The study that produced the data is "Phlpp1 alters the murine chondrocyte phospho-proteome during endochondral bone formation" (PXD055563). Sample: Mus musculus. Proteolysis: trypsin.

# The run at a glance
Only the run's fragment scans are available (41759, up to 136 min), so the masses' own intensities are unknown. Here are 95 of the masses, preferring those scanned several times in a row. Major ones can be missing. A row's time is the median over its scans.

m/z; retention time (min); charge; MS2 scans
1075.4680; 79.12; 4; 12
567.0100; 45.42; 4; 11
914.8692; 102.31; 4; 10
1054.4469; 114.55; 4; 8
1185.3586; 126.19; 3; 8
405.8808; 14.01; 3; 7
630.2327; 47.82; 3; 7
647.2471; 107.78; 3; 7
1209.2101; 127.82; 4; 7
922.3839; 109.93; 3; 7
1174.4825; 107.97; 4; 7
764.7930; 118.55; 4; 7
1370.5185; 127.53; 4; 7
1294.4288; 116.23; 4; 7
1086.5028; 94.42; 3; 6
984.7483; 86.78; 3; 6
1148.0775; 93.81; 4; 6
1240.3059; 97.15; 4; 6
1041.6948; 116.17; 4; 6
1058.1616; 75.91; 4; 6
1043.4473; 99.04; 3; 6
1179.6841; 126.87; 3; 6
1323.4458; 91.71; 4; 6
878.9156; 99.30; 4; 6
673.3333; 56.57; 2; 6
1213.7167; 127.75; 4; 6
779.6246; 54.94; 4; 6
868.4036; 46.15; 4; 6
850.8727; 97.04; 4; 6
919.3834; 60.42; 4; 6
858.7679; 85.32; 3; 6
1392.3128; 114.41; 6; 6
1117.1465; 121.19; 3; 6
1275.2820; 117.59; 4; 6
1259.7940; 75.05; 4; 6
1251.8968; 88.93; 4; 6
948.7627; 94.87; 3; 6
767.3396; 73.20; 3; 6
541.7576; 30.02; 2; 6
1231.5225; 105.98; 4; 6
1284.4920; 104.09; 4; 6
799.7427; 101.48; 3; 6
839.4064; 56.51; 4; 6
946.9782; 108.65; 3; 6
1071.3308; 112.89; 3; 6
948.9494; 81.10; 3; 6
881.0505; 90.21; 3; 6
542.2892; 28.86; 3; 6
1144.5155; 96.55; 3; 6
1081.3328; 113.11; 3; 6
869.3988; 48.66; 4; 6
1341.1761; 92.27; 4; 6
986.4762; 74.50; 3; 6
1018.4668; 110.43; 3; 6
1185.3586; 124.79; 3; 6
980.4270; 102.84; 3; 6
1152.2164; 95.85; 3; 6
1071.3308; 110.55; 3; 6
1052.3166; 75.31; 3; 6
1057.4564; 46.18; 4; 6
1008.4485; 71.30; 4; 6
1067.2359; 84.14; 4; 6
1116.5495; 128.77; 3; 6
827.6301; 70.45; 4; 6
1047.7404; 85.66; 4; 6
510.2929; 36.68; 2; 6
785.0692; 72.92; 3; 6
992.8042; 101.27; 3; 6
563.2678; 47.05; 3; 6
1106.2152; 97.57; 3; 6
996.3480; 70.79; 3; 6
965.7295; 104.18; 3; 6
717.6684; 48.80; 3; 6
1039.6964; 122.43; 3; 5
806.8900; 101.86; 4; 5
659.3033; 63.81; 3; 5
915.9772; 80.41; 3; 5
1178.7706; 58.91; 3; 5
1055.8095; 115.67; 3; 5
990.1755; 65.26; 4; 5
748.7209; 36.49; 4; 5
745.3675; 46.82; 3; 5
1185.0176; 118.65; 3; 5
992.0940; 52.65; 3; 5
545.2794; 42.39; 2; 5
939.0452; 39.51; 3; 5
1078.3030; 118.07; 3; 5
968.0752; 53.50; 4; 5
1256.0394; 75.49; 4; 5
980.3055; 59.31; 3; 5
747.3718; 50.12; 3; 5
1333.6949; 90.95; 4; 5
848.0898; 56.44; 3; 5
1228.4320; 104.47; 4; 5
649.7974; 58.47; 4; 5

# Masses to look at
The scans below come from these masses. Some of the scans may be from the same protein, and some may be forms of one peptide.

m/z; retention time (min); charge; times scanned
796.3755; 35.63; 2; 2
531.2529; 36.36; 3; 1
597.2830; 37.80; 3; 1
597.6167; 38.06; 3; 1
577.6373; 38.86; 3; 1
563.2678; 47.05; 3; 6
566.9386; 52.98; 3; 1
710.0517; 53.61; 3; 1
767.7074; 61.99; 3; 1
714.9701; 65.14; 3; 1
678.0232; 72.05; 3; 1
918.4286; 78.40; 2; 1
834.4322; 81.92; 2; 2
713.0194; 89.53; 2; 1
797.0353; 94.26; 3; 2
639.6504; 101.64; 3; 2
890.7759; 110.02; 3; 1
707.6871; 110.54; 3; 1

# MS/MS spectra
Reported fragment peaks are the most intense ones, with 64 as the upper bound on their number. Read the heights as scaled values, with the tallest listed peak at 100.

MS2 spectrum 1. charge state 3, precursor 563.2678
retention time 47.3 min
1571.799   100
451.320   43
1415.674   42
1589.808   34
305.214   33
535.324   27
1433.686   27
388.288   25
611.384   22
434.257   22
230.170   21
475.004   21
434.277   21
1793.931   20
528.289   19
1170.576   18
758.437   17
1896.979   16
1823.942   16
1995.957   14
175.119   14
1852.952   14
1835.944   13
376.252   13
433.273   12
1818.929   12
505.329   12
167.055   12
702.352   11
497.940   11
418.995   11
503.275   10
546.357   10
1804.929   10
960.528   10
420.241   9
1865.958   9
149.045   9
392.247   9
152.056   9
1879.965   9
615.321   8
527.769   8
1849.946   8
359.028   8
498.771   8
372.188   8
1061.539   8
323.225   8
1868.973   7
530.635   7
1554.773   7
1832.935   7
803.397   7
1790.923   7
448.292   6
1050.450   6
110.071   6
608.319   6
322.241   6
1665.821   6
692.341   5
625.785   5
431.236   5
Peptide call: [TMTpro]-SLDS[Phospho]PTSSPGAGAR with an M+1 precursor
Reliability: 85%
Alternatives: other (15%)
Marked peaks:
mz,ion
175.119,y1
431.236,y5
528.289,y6
615.321,y7
702.352,y8
803.397,y9
392.247,b1
505.329,b2
1061.539,b8-H3PO4
305.214,intact tag

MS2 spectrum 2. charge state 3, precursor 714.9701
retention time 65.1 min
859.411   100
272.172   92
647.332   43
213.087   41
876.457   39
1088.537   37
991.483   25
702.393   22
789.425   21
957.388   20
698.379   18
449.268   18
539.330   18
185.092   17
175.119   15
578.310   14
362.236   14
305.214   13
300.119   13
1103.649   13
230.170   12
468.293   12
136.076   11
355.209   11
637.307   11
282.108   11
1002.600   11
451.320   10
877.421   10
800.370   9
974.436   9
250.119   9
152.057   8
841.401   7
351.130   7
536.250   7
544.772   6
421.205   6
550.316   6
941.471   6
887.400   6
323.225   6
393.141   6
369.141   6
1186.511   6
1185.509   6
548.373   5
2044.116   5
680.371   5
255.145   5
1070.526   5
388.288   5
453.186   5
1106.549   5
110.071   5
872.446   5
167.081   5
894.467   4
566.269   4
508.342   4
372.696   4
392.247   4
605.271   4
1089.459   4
Peptide call: [TMTpro]-GSES[Phospho]PDPDSSYALT[Phospho]PR
Reliability: 99%
Alternatives: none
Marked peaks:
mz,ion
175.119,y1
272.172,y2
453.186,y3
566.269,y4
637.307,y5
800.370,y6
887.400,y7
974.436,y8
1089.459,y9
1186.511,y10
362.236,b1
449.268,b2
578.310,b3
957.388,b6
255.145,y2-NH3
355.209,y3-H3PO4
468.293,y4-H3PO4
539.330,y5-H3PO4
702.393,y6-H3PO4
789.425,y7-H3PO4
876.457,y8-H3PO4
991.483,y9-H3PO4
1088.537,y10-H3PO4
544.772,y10-H3PO4^2+
647.332,b4-H3PO4
859.411,b6-H3PO4
550.316,a3
185.092,int(PD-CO)
213.087,int(PD)
282.108,int(PDS-H2O)
300.119,int(PDS)
136.076,imm Y
305.214,intact tag

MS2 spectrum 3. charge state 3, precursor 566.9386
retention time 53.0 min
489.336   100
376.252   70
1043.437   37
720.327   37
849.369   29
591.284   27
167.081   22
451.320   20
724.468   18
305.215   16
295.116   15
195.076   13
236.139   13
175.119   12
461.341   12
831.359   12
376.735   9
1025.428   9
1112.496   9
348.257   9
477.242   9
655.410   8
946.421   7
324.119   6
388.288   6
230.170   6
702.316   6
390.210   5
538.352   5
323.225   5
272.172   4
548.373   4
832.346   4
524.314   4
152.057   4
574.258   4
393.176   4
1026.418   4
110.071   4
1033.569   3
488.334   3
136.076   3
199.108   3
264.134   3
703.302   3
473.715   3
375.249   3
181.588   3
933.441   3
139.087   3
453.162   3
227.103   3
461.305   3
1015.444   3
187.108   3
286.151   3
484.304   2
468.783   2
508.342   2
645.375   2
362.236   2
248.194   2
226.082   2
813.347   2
Peptide call: [TMTpro]-ALPS[Phospho]PEENSSQR
Reliability: 99%
Alternatives: none
Marked peaks:
mz,ion
175.119,y1
390.210,y3
477.242,y4
591.284,y5
720.327,y6
849.369,y7
946.421,y8
473.715,y8^2+
376.252,b1
489.336,b2
286.151,y2-NH3
574.258,y5-NH3
702.316,y6-H2O
703.302,y6-NH3
831.359,y7-H2O
832.346,y7-NH3
1015.444,y9-H3PO4
1112.496,y10-H3PO4
655.410,b4-H3PO4
348.257,a1
461.341,a2
199.108,int(PE-CO)
227.103,int(PE)
305.215,intact tag

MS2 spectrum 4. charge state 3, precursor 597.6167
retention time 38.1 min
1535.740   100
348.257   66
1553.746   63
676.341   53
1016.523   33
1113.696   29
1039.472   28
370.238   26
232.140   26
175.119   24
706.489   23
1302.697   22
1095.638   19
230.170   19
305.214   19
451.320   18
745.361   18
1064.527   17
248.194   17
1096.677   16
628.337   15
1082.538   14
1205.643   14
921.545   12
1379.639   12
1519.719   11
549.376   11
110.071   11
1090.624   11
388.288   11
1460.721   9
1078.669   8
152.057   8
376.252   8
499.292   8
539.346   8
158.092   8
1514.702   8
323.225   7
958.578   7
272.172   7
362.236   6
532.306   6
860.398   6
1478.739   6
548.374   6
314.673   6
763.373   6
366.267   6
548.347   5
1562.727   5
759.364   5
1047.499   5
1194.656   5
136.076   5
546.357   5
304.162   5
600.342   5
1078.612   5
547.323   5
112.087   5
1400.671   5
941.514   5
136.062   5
Peptide call: [TMTpro]-GHEYRS[Phospho]PAFEGR with an M+1 precursor
Reliability: 90%
Alternatives: none
Marked peaks:
mz,ion
175.119,y1
232.140,y2
676.341,y6
362.236,b1
499.292,b2
628.337,b3
314.673,b3^2+
158.092,y1-NH3
745.361,y7-H3PO4
1064.527,y9-H3PO4
1016.523,b6-H3PO4
1460.721,b10-H3PO4
600.342,a3
110.071,imm H
112.087,imm R-NH3
136.076,imm Y
305.214,intact tag

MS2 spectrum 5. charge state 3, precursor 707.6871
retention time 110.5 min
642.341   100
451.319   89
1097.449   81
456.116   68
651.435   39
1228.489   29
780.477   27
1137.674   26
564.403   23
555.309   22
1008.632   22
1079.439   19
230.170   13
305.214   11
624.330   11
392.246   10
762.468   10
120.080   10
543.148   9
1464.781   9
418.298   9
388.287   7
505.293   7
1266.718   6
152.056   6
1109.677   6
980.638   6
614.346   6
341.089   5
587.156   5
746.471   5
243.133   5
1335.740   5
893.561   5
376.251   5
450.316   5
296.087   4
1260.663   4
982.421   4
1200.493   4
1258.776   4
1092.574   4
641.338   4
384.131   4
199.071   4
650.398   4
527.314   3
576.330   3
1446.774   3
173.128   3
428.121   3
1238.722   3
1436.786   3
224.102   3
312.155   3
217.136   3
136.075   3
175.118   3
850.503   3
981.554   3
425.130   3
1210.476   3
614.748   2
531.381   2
Peptide call: [TMTpro]-SYSPY[Phospho]DMLESIK[TMTpro]
Reliability: 99%
Alternatives: none
Marked peaks:
mz,ion
451.319,y1
564.403,y2
651.435,y3
780.477,y4
893.561,y5
392.246,b1
555.309,b2
642.341,b3
982.421,b5
1097.449,b6
1228.489,b7
762.468,y4-H2O
624.330,b3-H2O
1079.439,b6-H2O
1210.476,b7-H2O
527.314,a2
614.346,a3
1200.493,a7
243.133,int(LE)
341.089,int(PY[Phospho])
428.121,int(SPY[Phospho])
456.116,int(PY[Phospho]D)
543.148,int(SPY[Phospho]D)
587.156,int(PY[Phospho]DM)
136.075,imm Y
305.214,intact tag

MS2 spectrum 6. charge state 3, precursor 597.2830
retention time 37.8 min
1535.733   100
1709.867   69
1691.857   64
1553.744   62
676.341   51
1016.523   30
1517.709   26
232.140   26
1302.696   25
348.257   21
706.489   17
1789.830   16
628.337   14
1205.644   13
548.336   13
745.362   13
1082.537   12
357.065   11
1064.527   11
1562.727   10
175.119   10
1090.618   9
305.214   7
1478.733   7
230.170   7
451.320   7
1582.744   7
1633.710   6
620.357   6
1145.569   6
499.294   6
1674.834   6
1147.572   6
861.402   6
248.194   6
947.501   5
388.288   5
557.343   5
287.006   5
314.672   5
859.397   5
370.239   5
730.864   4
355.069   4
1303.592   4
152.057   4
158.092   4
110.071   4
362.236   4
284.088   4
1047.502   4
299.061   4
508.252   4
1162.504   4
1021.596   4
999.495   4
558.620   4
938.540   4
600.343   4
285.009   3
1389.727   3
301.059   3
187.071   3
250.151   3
Peptide call: [TMTpro]-GHEYRS[Phospho]PAFEGR
Reliability: 99%
Alternatives: none
Marked peaks:
mz,ion
175.119,y1
232.140,y2
508.252,y4
676.341,y6
1162.504,y9
362.236,b1
499.294,b2
250.151,b2^2+
628.337,b3
314.672,b3^2+
947.501,b5
158.092,y1-NH3
745.362,y7-H3PO4
1064.527,y9-H3PO4
1016.523,b6-H3PO4
730.864,b10-H3PO4^2+
600.343,a3
1789.830,p
110.071,imm H
305.214,intact tag

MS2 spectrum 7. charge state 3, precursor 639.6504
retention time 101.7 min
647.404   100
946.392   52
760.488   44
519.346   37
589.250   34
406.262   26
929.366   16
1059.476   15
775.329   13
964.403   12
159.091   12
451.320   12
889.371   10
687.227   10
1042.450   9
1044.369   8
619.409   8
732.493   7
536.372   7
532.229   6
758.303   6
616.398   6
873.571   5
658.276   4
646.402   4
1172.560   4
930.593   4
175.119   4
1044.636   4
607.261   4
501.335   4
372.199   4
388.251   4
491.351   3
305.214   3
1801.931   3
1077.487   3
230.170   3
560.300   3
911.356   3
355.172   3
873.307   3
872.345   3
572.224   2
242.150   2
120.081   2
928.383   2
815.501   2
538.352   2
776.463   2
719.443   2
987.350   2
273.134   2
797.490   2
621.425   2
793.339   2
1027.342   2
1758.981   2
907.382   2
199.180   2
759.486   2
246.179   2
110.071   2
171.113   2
Peptide call: [TMTpro]-TIQIIGNWGC[Carbamidomethyl]QS[Phospho]R
Reliability: 99%
Alternatives: none
Marked peaks:
mz,ion
175.119,y1
687.227,y5
873.307,y6
987.350,y7
1044.369,y8
406.262,b1
519.346,b2
647.404,b3
760.488,b4
873.571,b5
930.593,b6
1044.636,b7
372.199,y3-H3PO4
532.229,y4-H3PO4
589.250,y5-H3PO4
775.329,y6-H3PO4
889.371,y7-H3PO4
946.392,y8-H3PO4
1027.342,y8-NH3
1059.476,y9-H3PO4
1172.560,y10-H3PO4
501.335,b2-H2O
491.351,a2
619.409,a3
732.493,a4
171.113,int(IG)
242.150,int(IQ)
159.091,imm W
305.214,intact tag

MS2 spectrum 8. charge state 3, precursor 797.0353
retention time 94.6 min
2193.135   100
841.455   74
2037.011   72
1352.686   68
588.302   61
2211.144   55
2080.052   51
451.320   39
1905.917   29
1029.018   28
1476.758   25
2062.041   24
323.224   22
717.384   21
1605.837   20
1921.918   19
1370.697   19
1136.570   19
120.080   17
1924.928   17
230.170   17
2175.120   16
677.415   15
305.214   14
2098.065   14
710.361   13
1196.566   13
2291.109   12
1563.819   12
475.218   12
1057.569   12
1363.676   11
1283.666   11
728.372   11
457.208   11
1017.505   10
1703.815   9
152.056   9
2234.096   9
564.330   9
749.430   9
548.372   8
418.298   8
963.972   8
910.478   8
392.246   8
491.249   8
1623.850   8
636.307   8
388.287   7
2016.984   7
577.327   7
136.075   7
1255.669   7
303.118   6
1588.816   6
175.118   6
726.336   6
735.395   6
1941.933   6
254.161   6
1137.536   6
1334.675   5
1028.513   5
Peptide call: [TMTpro]-SGQAS[Phospho]PSRPES[Phospho]PRPPFDL
Reliability: 70%
Alternatives: [TMTpro]-SGQASPS[Phospho]RPES[Phospho]PRPPFDL (20%)
Marked peaks (best match):
mz,ion
491.249,y4
588.302,y5
841.455,y7
392.246,b1
577.327,b3
910.478,y8-H3PO4
1136.570,y10-H3PO4
1476.758,y13-H3PO4
717.384,b5-H3PO4
1057.569,b8-H3PO4
1137.536,b8-H2O
1283.666,b10-H3PO4
1703.815,b13-H3PO4
457.208,int(PPFD)
710.361,int(PRPPFD)
120.080,imm F
305.214,intact tag

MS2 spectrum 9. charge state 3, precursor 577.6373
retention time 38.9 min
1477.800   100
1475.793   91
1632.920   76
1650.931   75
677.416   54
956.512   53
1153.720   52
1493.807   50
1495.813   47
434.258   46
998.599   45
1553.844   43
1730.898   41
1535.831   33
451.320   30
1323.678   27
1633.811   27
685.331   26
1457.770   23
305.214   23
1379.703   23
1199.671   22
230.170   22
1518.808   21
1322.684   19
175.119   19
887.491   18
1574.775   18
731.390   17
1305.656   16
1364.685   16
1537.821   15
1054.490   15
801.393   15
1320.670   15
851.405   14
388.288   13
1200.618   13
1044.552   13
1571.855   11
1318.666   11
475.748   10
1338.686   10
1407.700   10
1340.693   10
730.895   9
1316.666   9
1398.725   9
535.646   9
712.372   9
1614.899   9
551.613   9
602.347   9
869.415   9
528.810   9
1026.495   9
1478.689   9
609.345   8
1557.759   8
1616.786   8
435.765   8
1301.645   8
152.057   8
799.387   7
Peptide call: [TMTpro]-EPAERS[Phospho]PEK[TMTpro]
Reliability: 99%
Alternatives: none
Marked peaks:
mz,ion
451.320,y1
677.416,y3
434.258,b1
602.347,b3
731.390,b4
887.491,b5
1054.490,b6
1199.671,y8-H3PO4
956.512,b6-H3PO4
1026.495,a6
1730.898,p
305.214,intact tag

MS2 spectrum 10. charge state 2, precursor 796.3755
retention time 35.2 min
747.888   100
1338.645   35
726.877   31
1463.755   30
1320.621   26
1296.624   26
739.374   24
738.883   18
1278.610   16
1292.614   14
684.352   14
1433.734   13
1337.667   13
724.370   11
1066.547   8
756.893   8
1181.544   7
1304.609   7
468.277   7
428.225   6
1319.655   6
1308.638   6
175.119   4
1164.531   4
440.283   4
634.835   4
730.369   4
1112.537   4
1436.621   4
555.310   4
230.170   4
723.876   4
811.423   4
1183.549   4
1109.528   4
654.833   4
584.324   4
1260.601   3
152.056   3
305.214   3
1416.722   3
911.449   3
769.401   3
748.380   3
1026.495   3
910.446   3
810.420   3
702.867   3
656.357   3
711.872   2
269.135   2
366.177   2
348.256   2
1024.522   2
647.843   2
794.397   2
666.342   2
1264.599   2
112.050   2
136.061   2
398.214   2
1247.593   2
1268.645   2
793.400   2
Peptide call: [TMTpro]-YSEPERPSS[Phospho]R
Reliability: 50%
Alternatives: [TMTpro]-YSEPERPS[Phospho]SR (40%)
Marked peaks (best match):
mz,ion
175.119,y1
468.277,b1
555.310,b2
684.352,b3
910.446,b5
1066.547,b6
428.225,y4-H3PO4
584.324,y5-H3PO4
810.420,y7-H3PO4
1026.495,y9-H3PO4
666.342,b3-H2O
1319.655,b9-H3PO4
440.283,a1
656.357,a3
305.214,intact tag
911.449,b5 isotope

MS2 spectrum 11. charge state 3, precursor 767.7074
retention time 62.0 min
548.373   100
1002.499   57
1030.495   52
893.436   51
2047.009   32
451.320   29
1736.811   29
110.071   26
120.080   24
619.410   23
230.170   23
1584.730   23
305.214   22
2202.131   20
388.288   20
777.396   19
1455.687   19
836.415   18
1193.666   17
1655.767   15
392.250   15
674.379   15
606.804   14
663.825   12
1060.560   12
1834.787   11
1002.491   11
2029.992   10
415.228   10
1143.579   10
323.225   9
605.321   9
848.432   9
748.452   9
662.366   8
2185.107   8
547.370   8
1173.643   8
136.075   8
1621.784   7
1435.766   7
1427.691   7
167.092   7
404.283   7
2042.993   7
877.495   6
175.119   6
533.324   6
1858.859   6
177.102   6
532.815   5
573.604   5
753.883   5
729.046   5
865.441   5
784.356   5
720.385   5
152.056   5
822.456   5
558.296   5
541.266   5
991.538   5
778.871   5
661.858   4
Peptide call: [Acetyl]-MDDK[TMTpro]GHLS[Phospho]NEEAPK[TMTpro]
Reliability: 99%
Alternatives: none
Marked peaks:
mz,ion
451.320,y1
548.373,y2
619.410,y3
748.452,y4
877.495,y5
991.538,y6
836.415,b4
893.436,b5
1030.495,b6
1143.579,b7
1060.560,y7-H3PO4
1173.643,y8-H3PO4
606.804,b8-H3PO4^2+
663.825,b9-H3PO4^2+
1455.687,b10-H3PO4
1584.730,b11-H3PO4
1655.767,b12-H3PO4
865.441,a5
1002.499,a6
720.385,int(DDK[TMTpro]G)
110.071,imm H
305.214,intact tag

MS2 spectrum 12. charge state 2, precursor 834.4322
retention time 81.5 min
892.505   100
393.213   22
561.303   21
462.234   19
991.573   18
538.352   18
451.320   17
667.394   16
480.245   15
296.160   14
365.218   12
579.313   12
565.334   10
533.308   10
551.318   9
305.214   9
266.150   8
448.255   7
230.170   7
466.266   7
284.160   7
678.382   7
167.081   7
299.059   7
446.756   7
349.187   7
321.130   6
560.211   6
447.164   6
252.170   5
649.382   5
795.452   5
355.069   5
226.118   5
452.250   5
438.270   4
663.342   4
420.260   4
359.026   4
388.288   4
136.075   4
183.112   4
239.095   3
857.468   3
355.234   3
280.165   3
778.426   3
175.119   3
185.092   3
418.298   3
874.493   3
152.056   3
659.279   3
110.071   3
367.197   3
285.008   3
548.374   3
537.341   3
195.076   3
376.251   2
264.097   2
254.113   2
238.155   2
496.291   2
Peptide call: [Acetyl]-ALS[Phospho]PSVVPQESK[TMTpro]
Reliability: 99%
Alternatives: none
Marked peaks:
mz,ion
451.320,y1
538.352,y2
667.394,y3
795.452,y4
892.505,y5
991.573,y6
496.291,y6^2+
649.382,y3-H2O
778.426,y4-NH3
874.493,y5-H2O
296.160,b3-H3PO4
393.213,b4-H3PO4
480.245,b5-H3PO4
560.211,b5-H2O
579.313,b6-H3PO4
659.279,b6-H2O
678.382,b7-H3PO4
167.081,int(PS-H2O)
185.092,int(PS)
226.118,int(PQ)
266.150,int(PSV-H2O)
284.160,int(PSV)
305.214,intact tag

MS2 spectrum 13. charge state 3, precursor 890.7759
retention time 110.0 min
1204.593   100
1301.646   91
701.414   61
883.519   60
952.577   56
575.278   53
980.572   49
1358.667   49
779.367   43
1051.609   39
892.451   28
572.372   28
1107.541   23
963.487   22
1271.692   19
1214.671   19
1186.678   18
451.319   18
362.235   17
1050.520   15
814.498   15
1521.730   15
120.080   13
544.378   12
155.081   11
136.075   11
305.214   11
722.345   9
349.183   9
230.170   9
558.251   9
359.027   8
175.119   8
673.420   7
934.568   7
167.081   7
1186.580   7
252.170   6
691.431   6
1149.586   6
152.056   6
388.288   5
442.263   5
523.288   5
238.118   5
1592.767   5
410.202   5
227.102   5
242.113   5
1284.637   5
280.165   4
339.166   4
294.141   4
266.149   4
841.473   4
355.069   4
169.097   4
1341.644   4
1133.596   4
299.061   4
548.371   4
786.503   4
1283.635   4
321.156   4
Peptide call: [TMTpro]-GPLELS[Phospho]PAYGPPGSALGFPESSR
Reliability: 99%
Alternatives: none
Marked peaks:
mz,ion
175.119,y1
349.183,y3
575.278,y5
722.345,y6
779.367,y7
892.451,y8
963.487,y9
1050.520,y10
1107.541,y11
1204.593,y12
1301.646,y13
1358.667,y14
1521.730,y15
1592.767,y16
362.235,b1
572.372,b3
701.414,b4
814.498,b5
1149.586,b8
558.251,y5-NH3
1186.580,y12-H2O
1283.635,y13-H2O
1341.644,y14-NH3
883.519,b6-H3PO4
980.572,b7-H3PO4
1051.609,b8-H3PO4
1214.671,b9-H3PO4
1271.692,b10-H3PO4
544.378,a3
673.420,a4
786.503,a5
155.081,int(GP)
169.097,int(PA)
227.102,int(PE)
242.113,int(PGS)
339.166,int(PPGS)
410.202,int(PPGSA)
523.288,int(PPGSAL)
120.080,imm F
136.075,imm Y
305.214,intact tag
1284.637,y13-H2O isotope

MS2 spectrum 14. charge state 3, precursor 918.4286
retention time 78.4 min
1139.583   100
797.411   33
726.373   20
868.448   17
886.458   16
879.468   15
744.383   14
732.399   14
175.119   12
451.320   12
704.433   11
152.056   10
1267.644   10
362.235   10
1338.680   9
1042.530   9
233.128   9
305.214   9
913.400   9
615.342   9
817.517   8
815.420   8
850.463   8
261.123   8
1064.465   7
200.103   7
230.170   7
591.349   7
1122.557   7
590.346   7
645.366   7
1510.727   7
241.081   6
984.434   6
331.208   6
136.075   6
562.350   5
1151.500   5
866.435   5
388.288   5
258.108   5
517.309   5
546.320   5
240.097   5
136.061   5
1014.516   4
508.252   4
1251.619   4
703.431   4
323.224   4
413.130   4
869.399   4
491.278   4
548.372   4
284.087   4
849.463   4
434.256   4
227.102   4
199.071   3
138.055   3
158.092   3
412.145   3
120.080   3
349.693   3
Peptide call: [TMTpro]-GPSS[Phospho]EAAQEGDAQPYFSQSVGVR with an M+2 precursor
Reliability: 95%
Alternatives: none
Marked peaks:
mz,ion
175.119,y1
331.208,y3
517.309,y5
645.366,y6
732.399,y7
879.468,y8
1042.530,y9
1139.583,y10
1267.644,y11
1338.680,y12
1510.727,y14
362.235,b1
546.320,b3
913.400,b6
984.434,b7
158.092,y1-NH3
1122.557,y10-NH3
615.342,b4-H3PO4
744.383,b5-H3PO4
815.420,b6-H3PO4
886.458,b7-H3PO4
1014.516,b8-H3PO4
200.103,int(AQ)
233.128,int(PY-CO)
240.097,int(QE-H2O)
258.108,int(QE)
261.123,int(PY)
120.080,imm F
136.075,imm Y
305.214,intact tag

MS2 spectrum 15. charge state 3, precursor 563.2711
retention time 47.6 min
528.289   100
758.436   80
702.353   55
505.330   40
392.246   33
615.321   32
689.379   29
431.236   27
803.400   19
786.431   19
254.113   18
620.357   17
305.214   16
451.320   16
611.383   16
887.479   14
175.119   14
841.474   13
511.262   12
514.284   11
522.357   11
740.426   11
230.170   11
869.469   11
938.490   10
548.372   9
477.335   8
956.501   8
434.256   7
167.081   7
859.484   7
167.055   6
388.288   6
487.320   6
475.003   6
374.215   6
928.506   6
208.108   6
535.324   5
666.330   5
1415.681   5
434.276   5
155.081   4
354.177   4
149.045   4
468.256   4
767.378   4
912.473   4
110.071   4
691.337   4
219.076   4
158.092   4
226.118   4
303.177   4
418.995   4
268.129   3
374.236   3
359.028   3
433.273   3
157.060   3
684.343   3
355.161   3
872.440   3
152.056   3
Peptide call: [TMTpro]-SLDS[Phospho]PTSSPGAGAR with an M+1 precursor
Reliability: 99%
Alternatives: none
Marked peaks:
mz,ion
175.119,y1
303.177,y3
374.215,y4
431.236,y5
528.289,y6
615.321,y7
702.353,y8
803.400,y9
392.246,b1
505.330,b2
620.357,b3
158.092,y1-NH3
511.262,y6-NH3
684.343,y8-H2O
487.320,b2-H2O
689.379,b4-H3PO4
786.431,b5-H3PO4
887.479,b6-H3PO4
477.335,a2
155.081,int(PG)
226.118,int(PGA)
354.177,int(PGAGA)
305.214,intact tag

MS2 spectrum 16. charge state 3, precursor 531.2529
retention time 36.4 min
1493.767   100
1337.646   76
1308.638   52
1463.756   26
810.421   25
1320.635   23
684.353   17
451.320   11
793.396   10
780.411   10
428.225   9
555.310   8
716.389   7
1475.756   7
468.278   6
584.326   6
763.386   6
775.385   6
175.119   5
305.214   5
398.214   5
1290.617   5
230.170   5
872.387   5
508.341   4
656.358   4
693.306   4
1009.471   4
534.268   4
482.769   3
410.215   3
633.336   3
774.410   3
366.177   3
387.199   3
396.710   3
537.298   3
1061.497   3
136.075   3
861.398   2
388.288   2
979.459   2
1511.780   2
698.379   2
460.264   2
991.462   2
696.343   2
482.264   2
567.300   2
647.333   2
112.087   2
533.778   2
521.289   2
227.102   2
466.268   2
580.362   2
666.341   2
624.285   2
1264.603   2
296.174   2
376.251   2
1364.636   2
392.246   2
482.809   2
Peptide call: [TMTpro]-YSEPERPSS[Phospho]R
Reliability: 60%
Alternatives: [TMTpro]-YSEPERPS[Phospho]SR (40%)
Marked peaks (best match):
mz,ion
175.119,y1
468.278,b1
555.310,b2
684.353,b3
533.778,b6^2+
428.225,y4-H3PO4
584.326,y5-H3PO4
810.421,y7-H3PO4
537.298,b2-H2O
666.341,b3-H2O
656.358,a3
112.087,imm R-NH3
136.075,imm Y
305.214,intact tag

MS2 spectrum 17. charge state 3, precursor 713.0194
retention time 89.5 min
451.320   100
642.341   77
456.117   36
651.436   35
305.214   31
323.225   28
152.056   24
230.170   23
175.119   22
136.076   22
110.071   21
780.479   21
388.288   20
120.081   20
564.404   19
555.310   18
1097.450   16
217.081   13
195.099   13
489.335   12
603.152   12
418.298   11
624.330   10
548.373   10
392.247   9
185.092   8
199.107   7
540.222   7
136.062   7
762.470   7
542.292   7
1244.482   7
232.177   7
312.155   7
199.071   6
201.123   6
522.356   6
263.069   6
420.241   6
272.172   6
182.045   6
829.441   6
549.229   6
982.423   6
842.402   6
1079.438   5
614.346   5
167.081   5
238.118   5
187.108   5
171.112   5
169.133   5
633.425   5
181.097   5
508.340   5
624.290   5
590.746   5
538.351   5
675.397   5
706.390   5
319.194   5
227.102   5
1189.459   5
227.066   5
Compared with scan 5, this peptide measures about 16.00 Da heavier. The peaks in common include that scan's b2, b3, b5, b6, y1, y2, y3 and y4. Shifted by that mass: that scan's b7 to 1244.482.
Peptide call: [TMTpro]-SYSPY[Phospho]DM[Oxidation]LESIK[TMTpro]
Reliability: 98%
Alternatives: none
Marked peaks:
mz,ion
451.320,y1
564.404,y2
651.436,y3
780.479,y4
392.247,b1
555.310,b2
642.341,b3
982.423,b5
1097.450,b6
1244.482,b7
633.425,y3-H2O
762.470,y4-H2O
624.330,b3-H2O
1079.438,b6-H2O
614.346,a3
167.081,int(SP-H2O)
185.092,int(SP)
199.071,int(ES-H2O)
201.123,int(SI)
217.081,int(ES)
263.069,int(DM[Oxidation])
456.117,int(PY[Phospho]D)
603.152,int(PY[Phospho]DM[Oxidation])
136.076,imm Y
305.214,intact tag

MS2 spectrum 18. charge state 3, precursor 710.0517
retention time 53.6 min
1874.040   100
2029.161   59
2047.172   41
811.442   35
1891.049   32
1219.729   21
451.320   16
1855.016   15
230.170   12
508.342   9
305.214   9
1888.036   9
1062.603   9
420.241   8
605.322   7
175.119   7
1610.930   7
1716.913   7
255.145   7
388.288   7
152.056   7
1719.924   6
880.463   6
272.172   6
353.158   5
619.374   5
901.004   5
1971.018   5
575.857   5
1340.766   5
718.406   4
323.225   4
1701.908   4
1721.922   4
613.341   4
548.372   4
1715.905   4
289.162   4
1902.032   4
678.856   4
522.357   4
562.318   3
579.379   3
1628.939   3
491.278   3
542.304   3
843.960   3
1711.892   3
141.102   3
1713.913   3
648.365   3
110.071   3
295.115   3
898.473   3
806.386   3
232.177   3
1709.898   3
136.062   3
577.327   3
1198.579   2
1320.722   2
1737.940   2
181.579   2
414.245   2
Peptide call: [TMTpro]-DANIK[TMTpro]S[Phospho]PTAQAAPR
Reliability: 98%
Alternatives: none
Marked peaks:
mz,ion
175.119,y1
272.172,y2
414.245,y4
542.304,y5
613.341,y6
811.442,y8
420.241,b1
491.278,b2
605.322,b3
718.406,b4
575.857,b5^2+
255.145,y2-NH3
880.463,y9-H3PO4
1610.930,y13-H3PO4
1219.729,b6-H3PO4
577.327,a3
305.214,intact tag

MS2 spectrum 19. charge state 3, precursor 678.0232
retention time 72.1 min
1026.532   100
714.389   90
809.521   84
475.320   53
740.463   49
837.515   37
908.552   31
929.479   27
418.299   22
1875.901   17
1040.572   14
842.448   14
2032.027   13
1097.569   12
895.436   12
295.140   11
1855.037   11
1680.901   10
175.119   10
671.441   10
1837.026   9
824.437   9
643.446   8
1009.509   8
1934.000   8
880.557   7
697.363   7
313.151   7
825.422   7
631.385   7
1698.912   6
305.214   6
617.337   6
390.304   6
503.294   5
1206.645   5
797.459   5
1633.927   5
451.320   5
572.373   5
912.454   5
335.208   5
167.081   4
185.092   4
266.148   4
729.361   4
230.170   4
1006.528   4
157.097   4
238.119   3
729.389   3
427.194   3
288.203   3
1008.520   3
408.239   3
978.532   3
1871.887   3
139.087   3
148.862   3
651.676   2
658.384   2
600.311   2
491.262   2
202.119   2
Peptide call: [TMTpro]-LGPVS[Phospho]PAPSQPNSQIR
Reliability: 99%
Alternatives: none
Marked peaks:
mz,ion
175.119,y1
288.203,y2
503.294,y4
617.337,y5
714.389,y6
842.448,y7
929.479,y8
1026.532,y9
1097.569,y10
418.299,b1
475.320,b2
572.373,b3
671.441,b4
1006.528,b7
600.311,y5-NH3
697.363,y6-NH3
824.437,y7-H2O
825.422,y7-NH3
912.454,y8-NH3
1008.520,y9-H2O
1009.509,y9-NH3
740.463,b5-H3PO4
837.515,b6-H3PO4
908.552,b7-H3PO4
390.304,a1
643.446,a4
978.532,a7
157.097,int(PS-CO)
167.081,int(PS-H2O)
185.092,int(PS)
266.148,int(PAP)
295.140,int(PSQ-H2O)
313.151,int(PSQ)
427.194,int(SQPN)
305.214,intact tag

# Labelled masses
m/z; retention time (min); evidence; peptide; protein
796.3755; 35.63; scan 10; [TMTpro]-YSEPERPSS[Phospho]R (site uncertain); Sec16a
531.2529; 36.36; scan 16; [TMTpro]-YSEPERPSS[Phospho]R (site uncertain); Sec16a
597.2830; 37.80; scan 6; [TMTpro]-GHEYRS[Phospho]PAFEGR; Dido1
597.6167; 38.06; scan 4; [TMTpro]-GHEYRS[Phospho]PAFEGR with an M+1 precursor; Dido1
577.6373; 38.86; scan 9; [TMTpro]-EPAERS[Phospho]PEK[TMTpro]; Zfp469
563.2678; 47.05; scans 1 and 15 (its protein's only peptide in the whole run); [TMTpro]-SLDS[Phospho]PTSSPGAGAR with an M+1 precursor; Gmip (rests on one peptide)
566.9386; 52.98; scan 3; [TMTpro]-ALPS[Phospho]PEENSSQR; Zfp469
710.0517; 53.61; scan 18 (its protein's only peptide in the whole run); [TMTpro]-DANIK[TMTpro]S[Phospho]PTAQAAPR; Qki (rests on one peptide)
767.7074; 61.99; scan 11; [Acetyl]-MDDK[TMTpro]GHLS[Phospho]NEEAPK[TMTpro]; Dido1
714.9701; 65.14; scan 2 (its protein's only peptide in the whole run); [TMTpro]-GSES[Phospho]PDPDSSYALT[Phospho]PR; Mef2c (or a close relative) (rests on one peptide)
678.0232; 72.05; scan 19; [TMTpro]-LGPVS[Phospho]PAPSQPNSQIR; Dido1
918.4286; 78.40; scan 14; [TMTpro]-GPSS[Phospho]EAAQEGDAQPYFSQSVGVR with an M+2 precursor; Sec16a
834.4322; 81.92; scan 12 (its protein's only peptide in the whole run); [Acetyl]-ALS[Phospho]PSVVPQESK[TMTpro]; Dtwd1 (rests on one peptide)
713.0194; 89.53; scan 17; [TMTpro]-SYSPY[Phospho]DM[Oxidation]LESIK[TMTpro]; Anxa2
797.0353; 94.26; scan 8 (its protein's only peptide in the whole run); [TMTpro]-SGQAS[Phospho]PSRPES[Phospho]PRPPFDL (site uncertain); Dnm1 (or a close relative) (rests on one peptide)
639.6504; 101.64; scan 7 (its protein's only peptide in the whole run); [TMTpro]-TIQIIGNWGC[Carbamidomethyl]QS[Phospho]R; Rasa2 (rests on one peptide)
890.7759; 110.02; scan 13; [TMTpro]-GPLELS[Phospho]PAYGPPGSALGFPESSR; Sec16a
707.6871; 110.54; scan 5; [TMTpro]-SYSPY[Phospho]DMLESIK[TMTpro]; Anxa2

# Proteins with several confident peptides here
- Scans 3 and 9: 2 peptides of Zinc finger protein 469 (Zfp469, A0A571BEL3). These scans cover residues 149-160 and 1935-1943 of its 3765 residues.
- Scans 4, 6, 11 and 19: 3 peptides of Death-inducer obliterator 1 (Dido1, Q8C9B9). These scans cover residues 1-14, 653-668 and 2087-2098 of its 2256 residues.
- Scans 10, 13, 14 and 16: 3 peptides of Protein transport protein Sec16A (Sec16a, E9QAT4). These scans cover residues 419-441, 1231-1240 and 1990-2012 of its 2357 residues.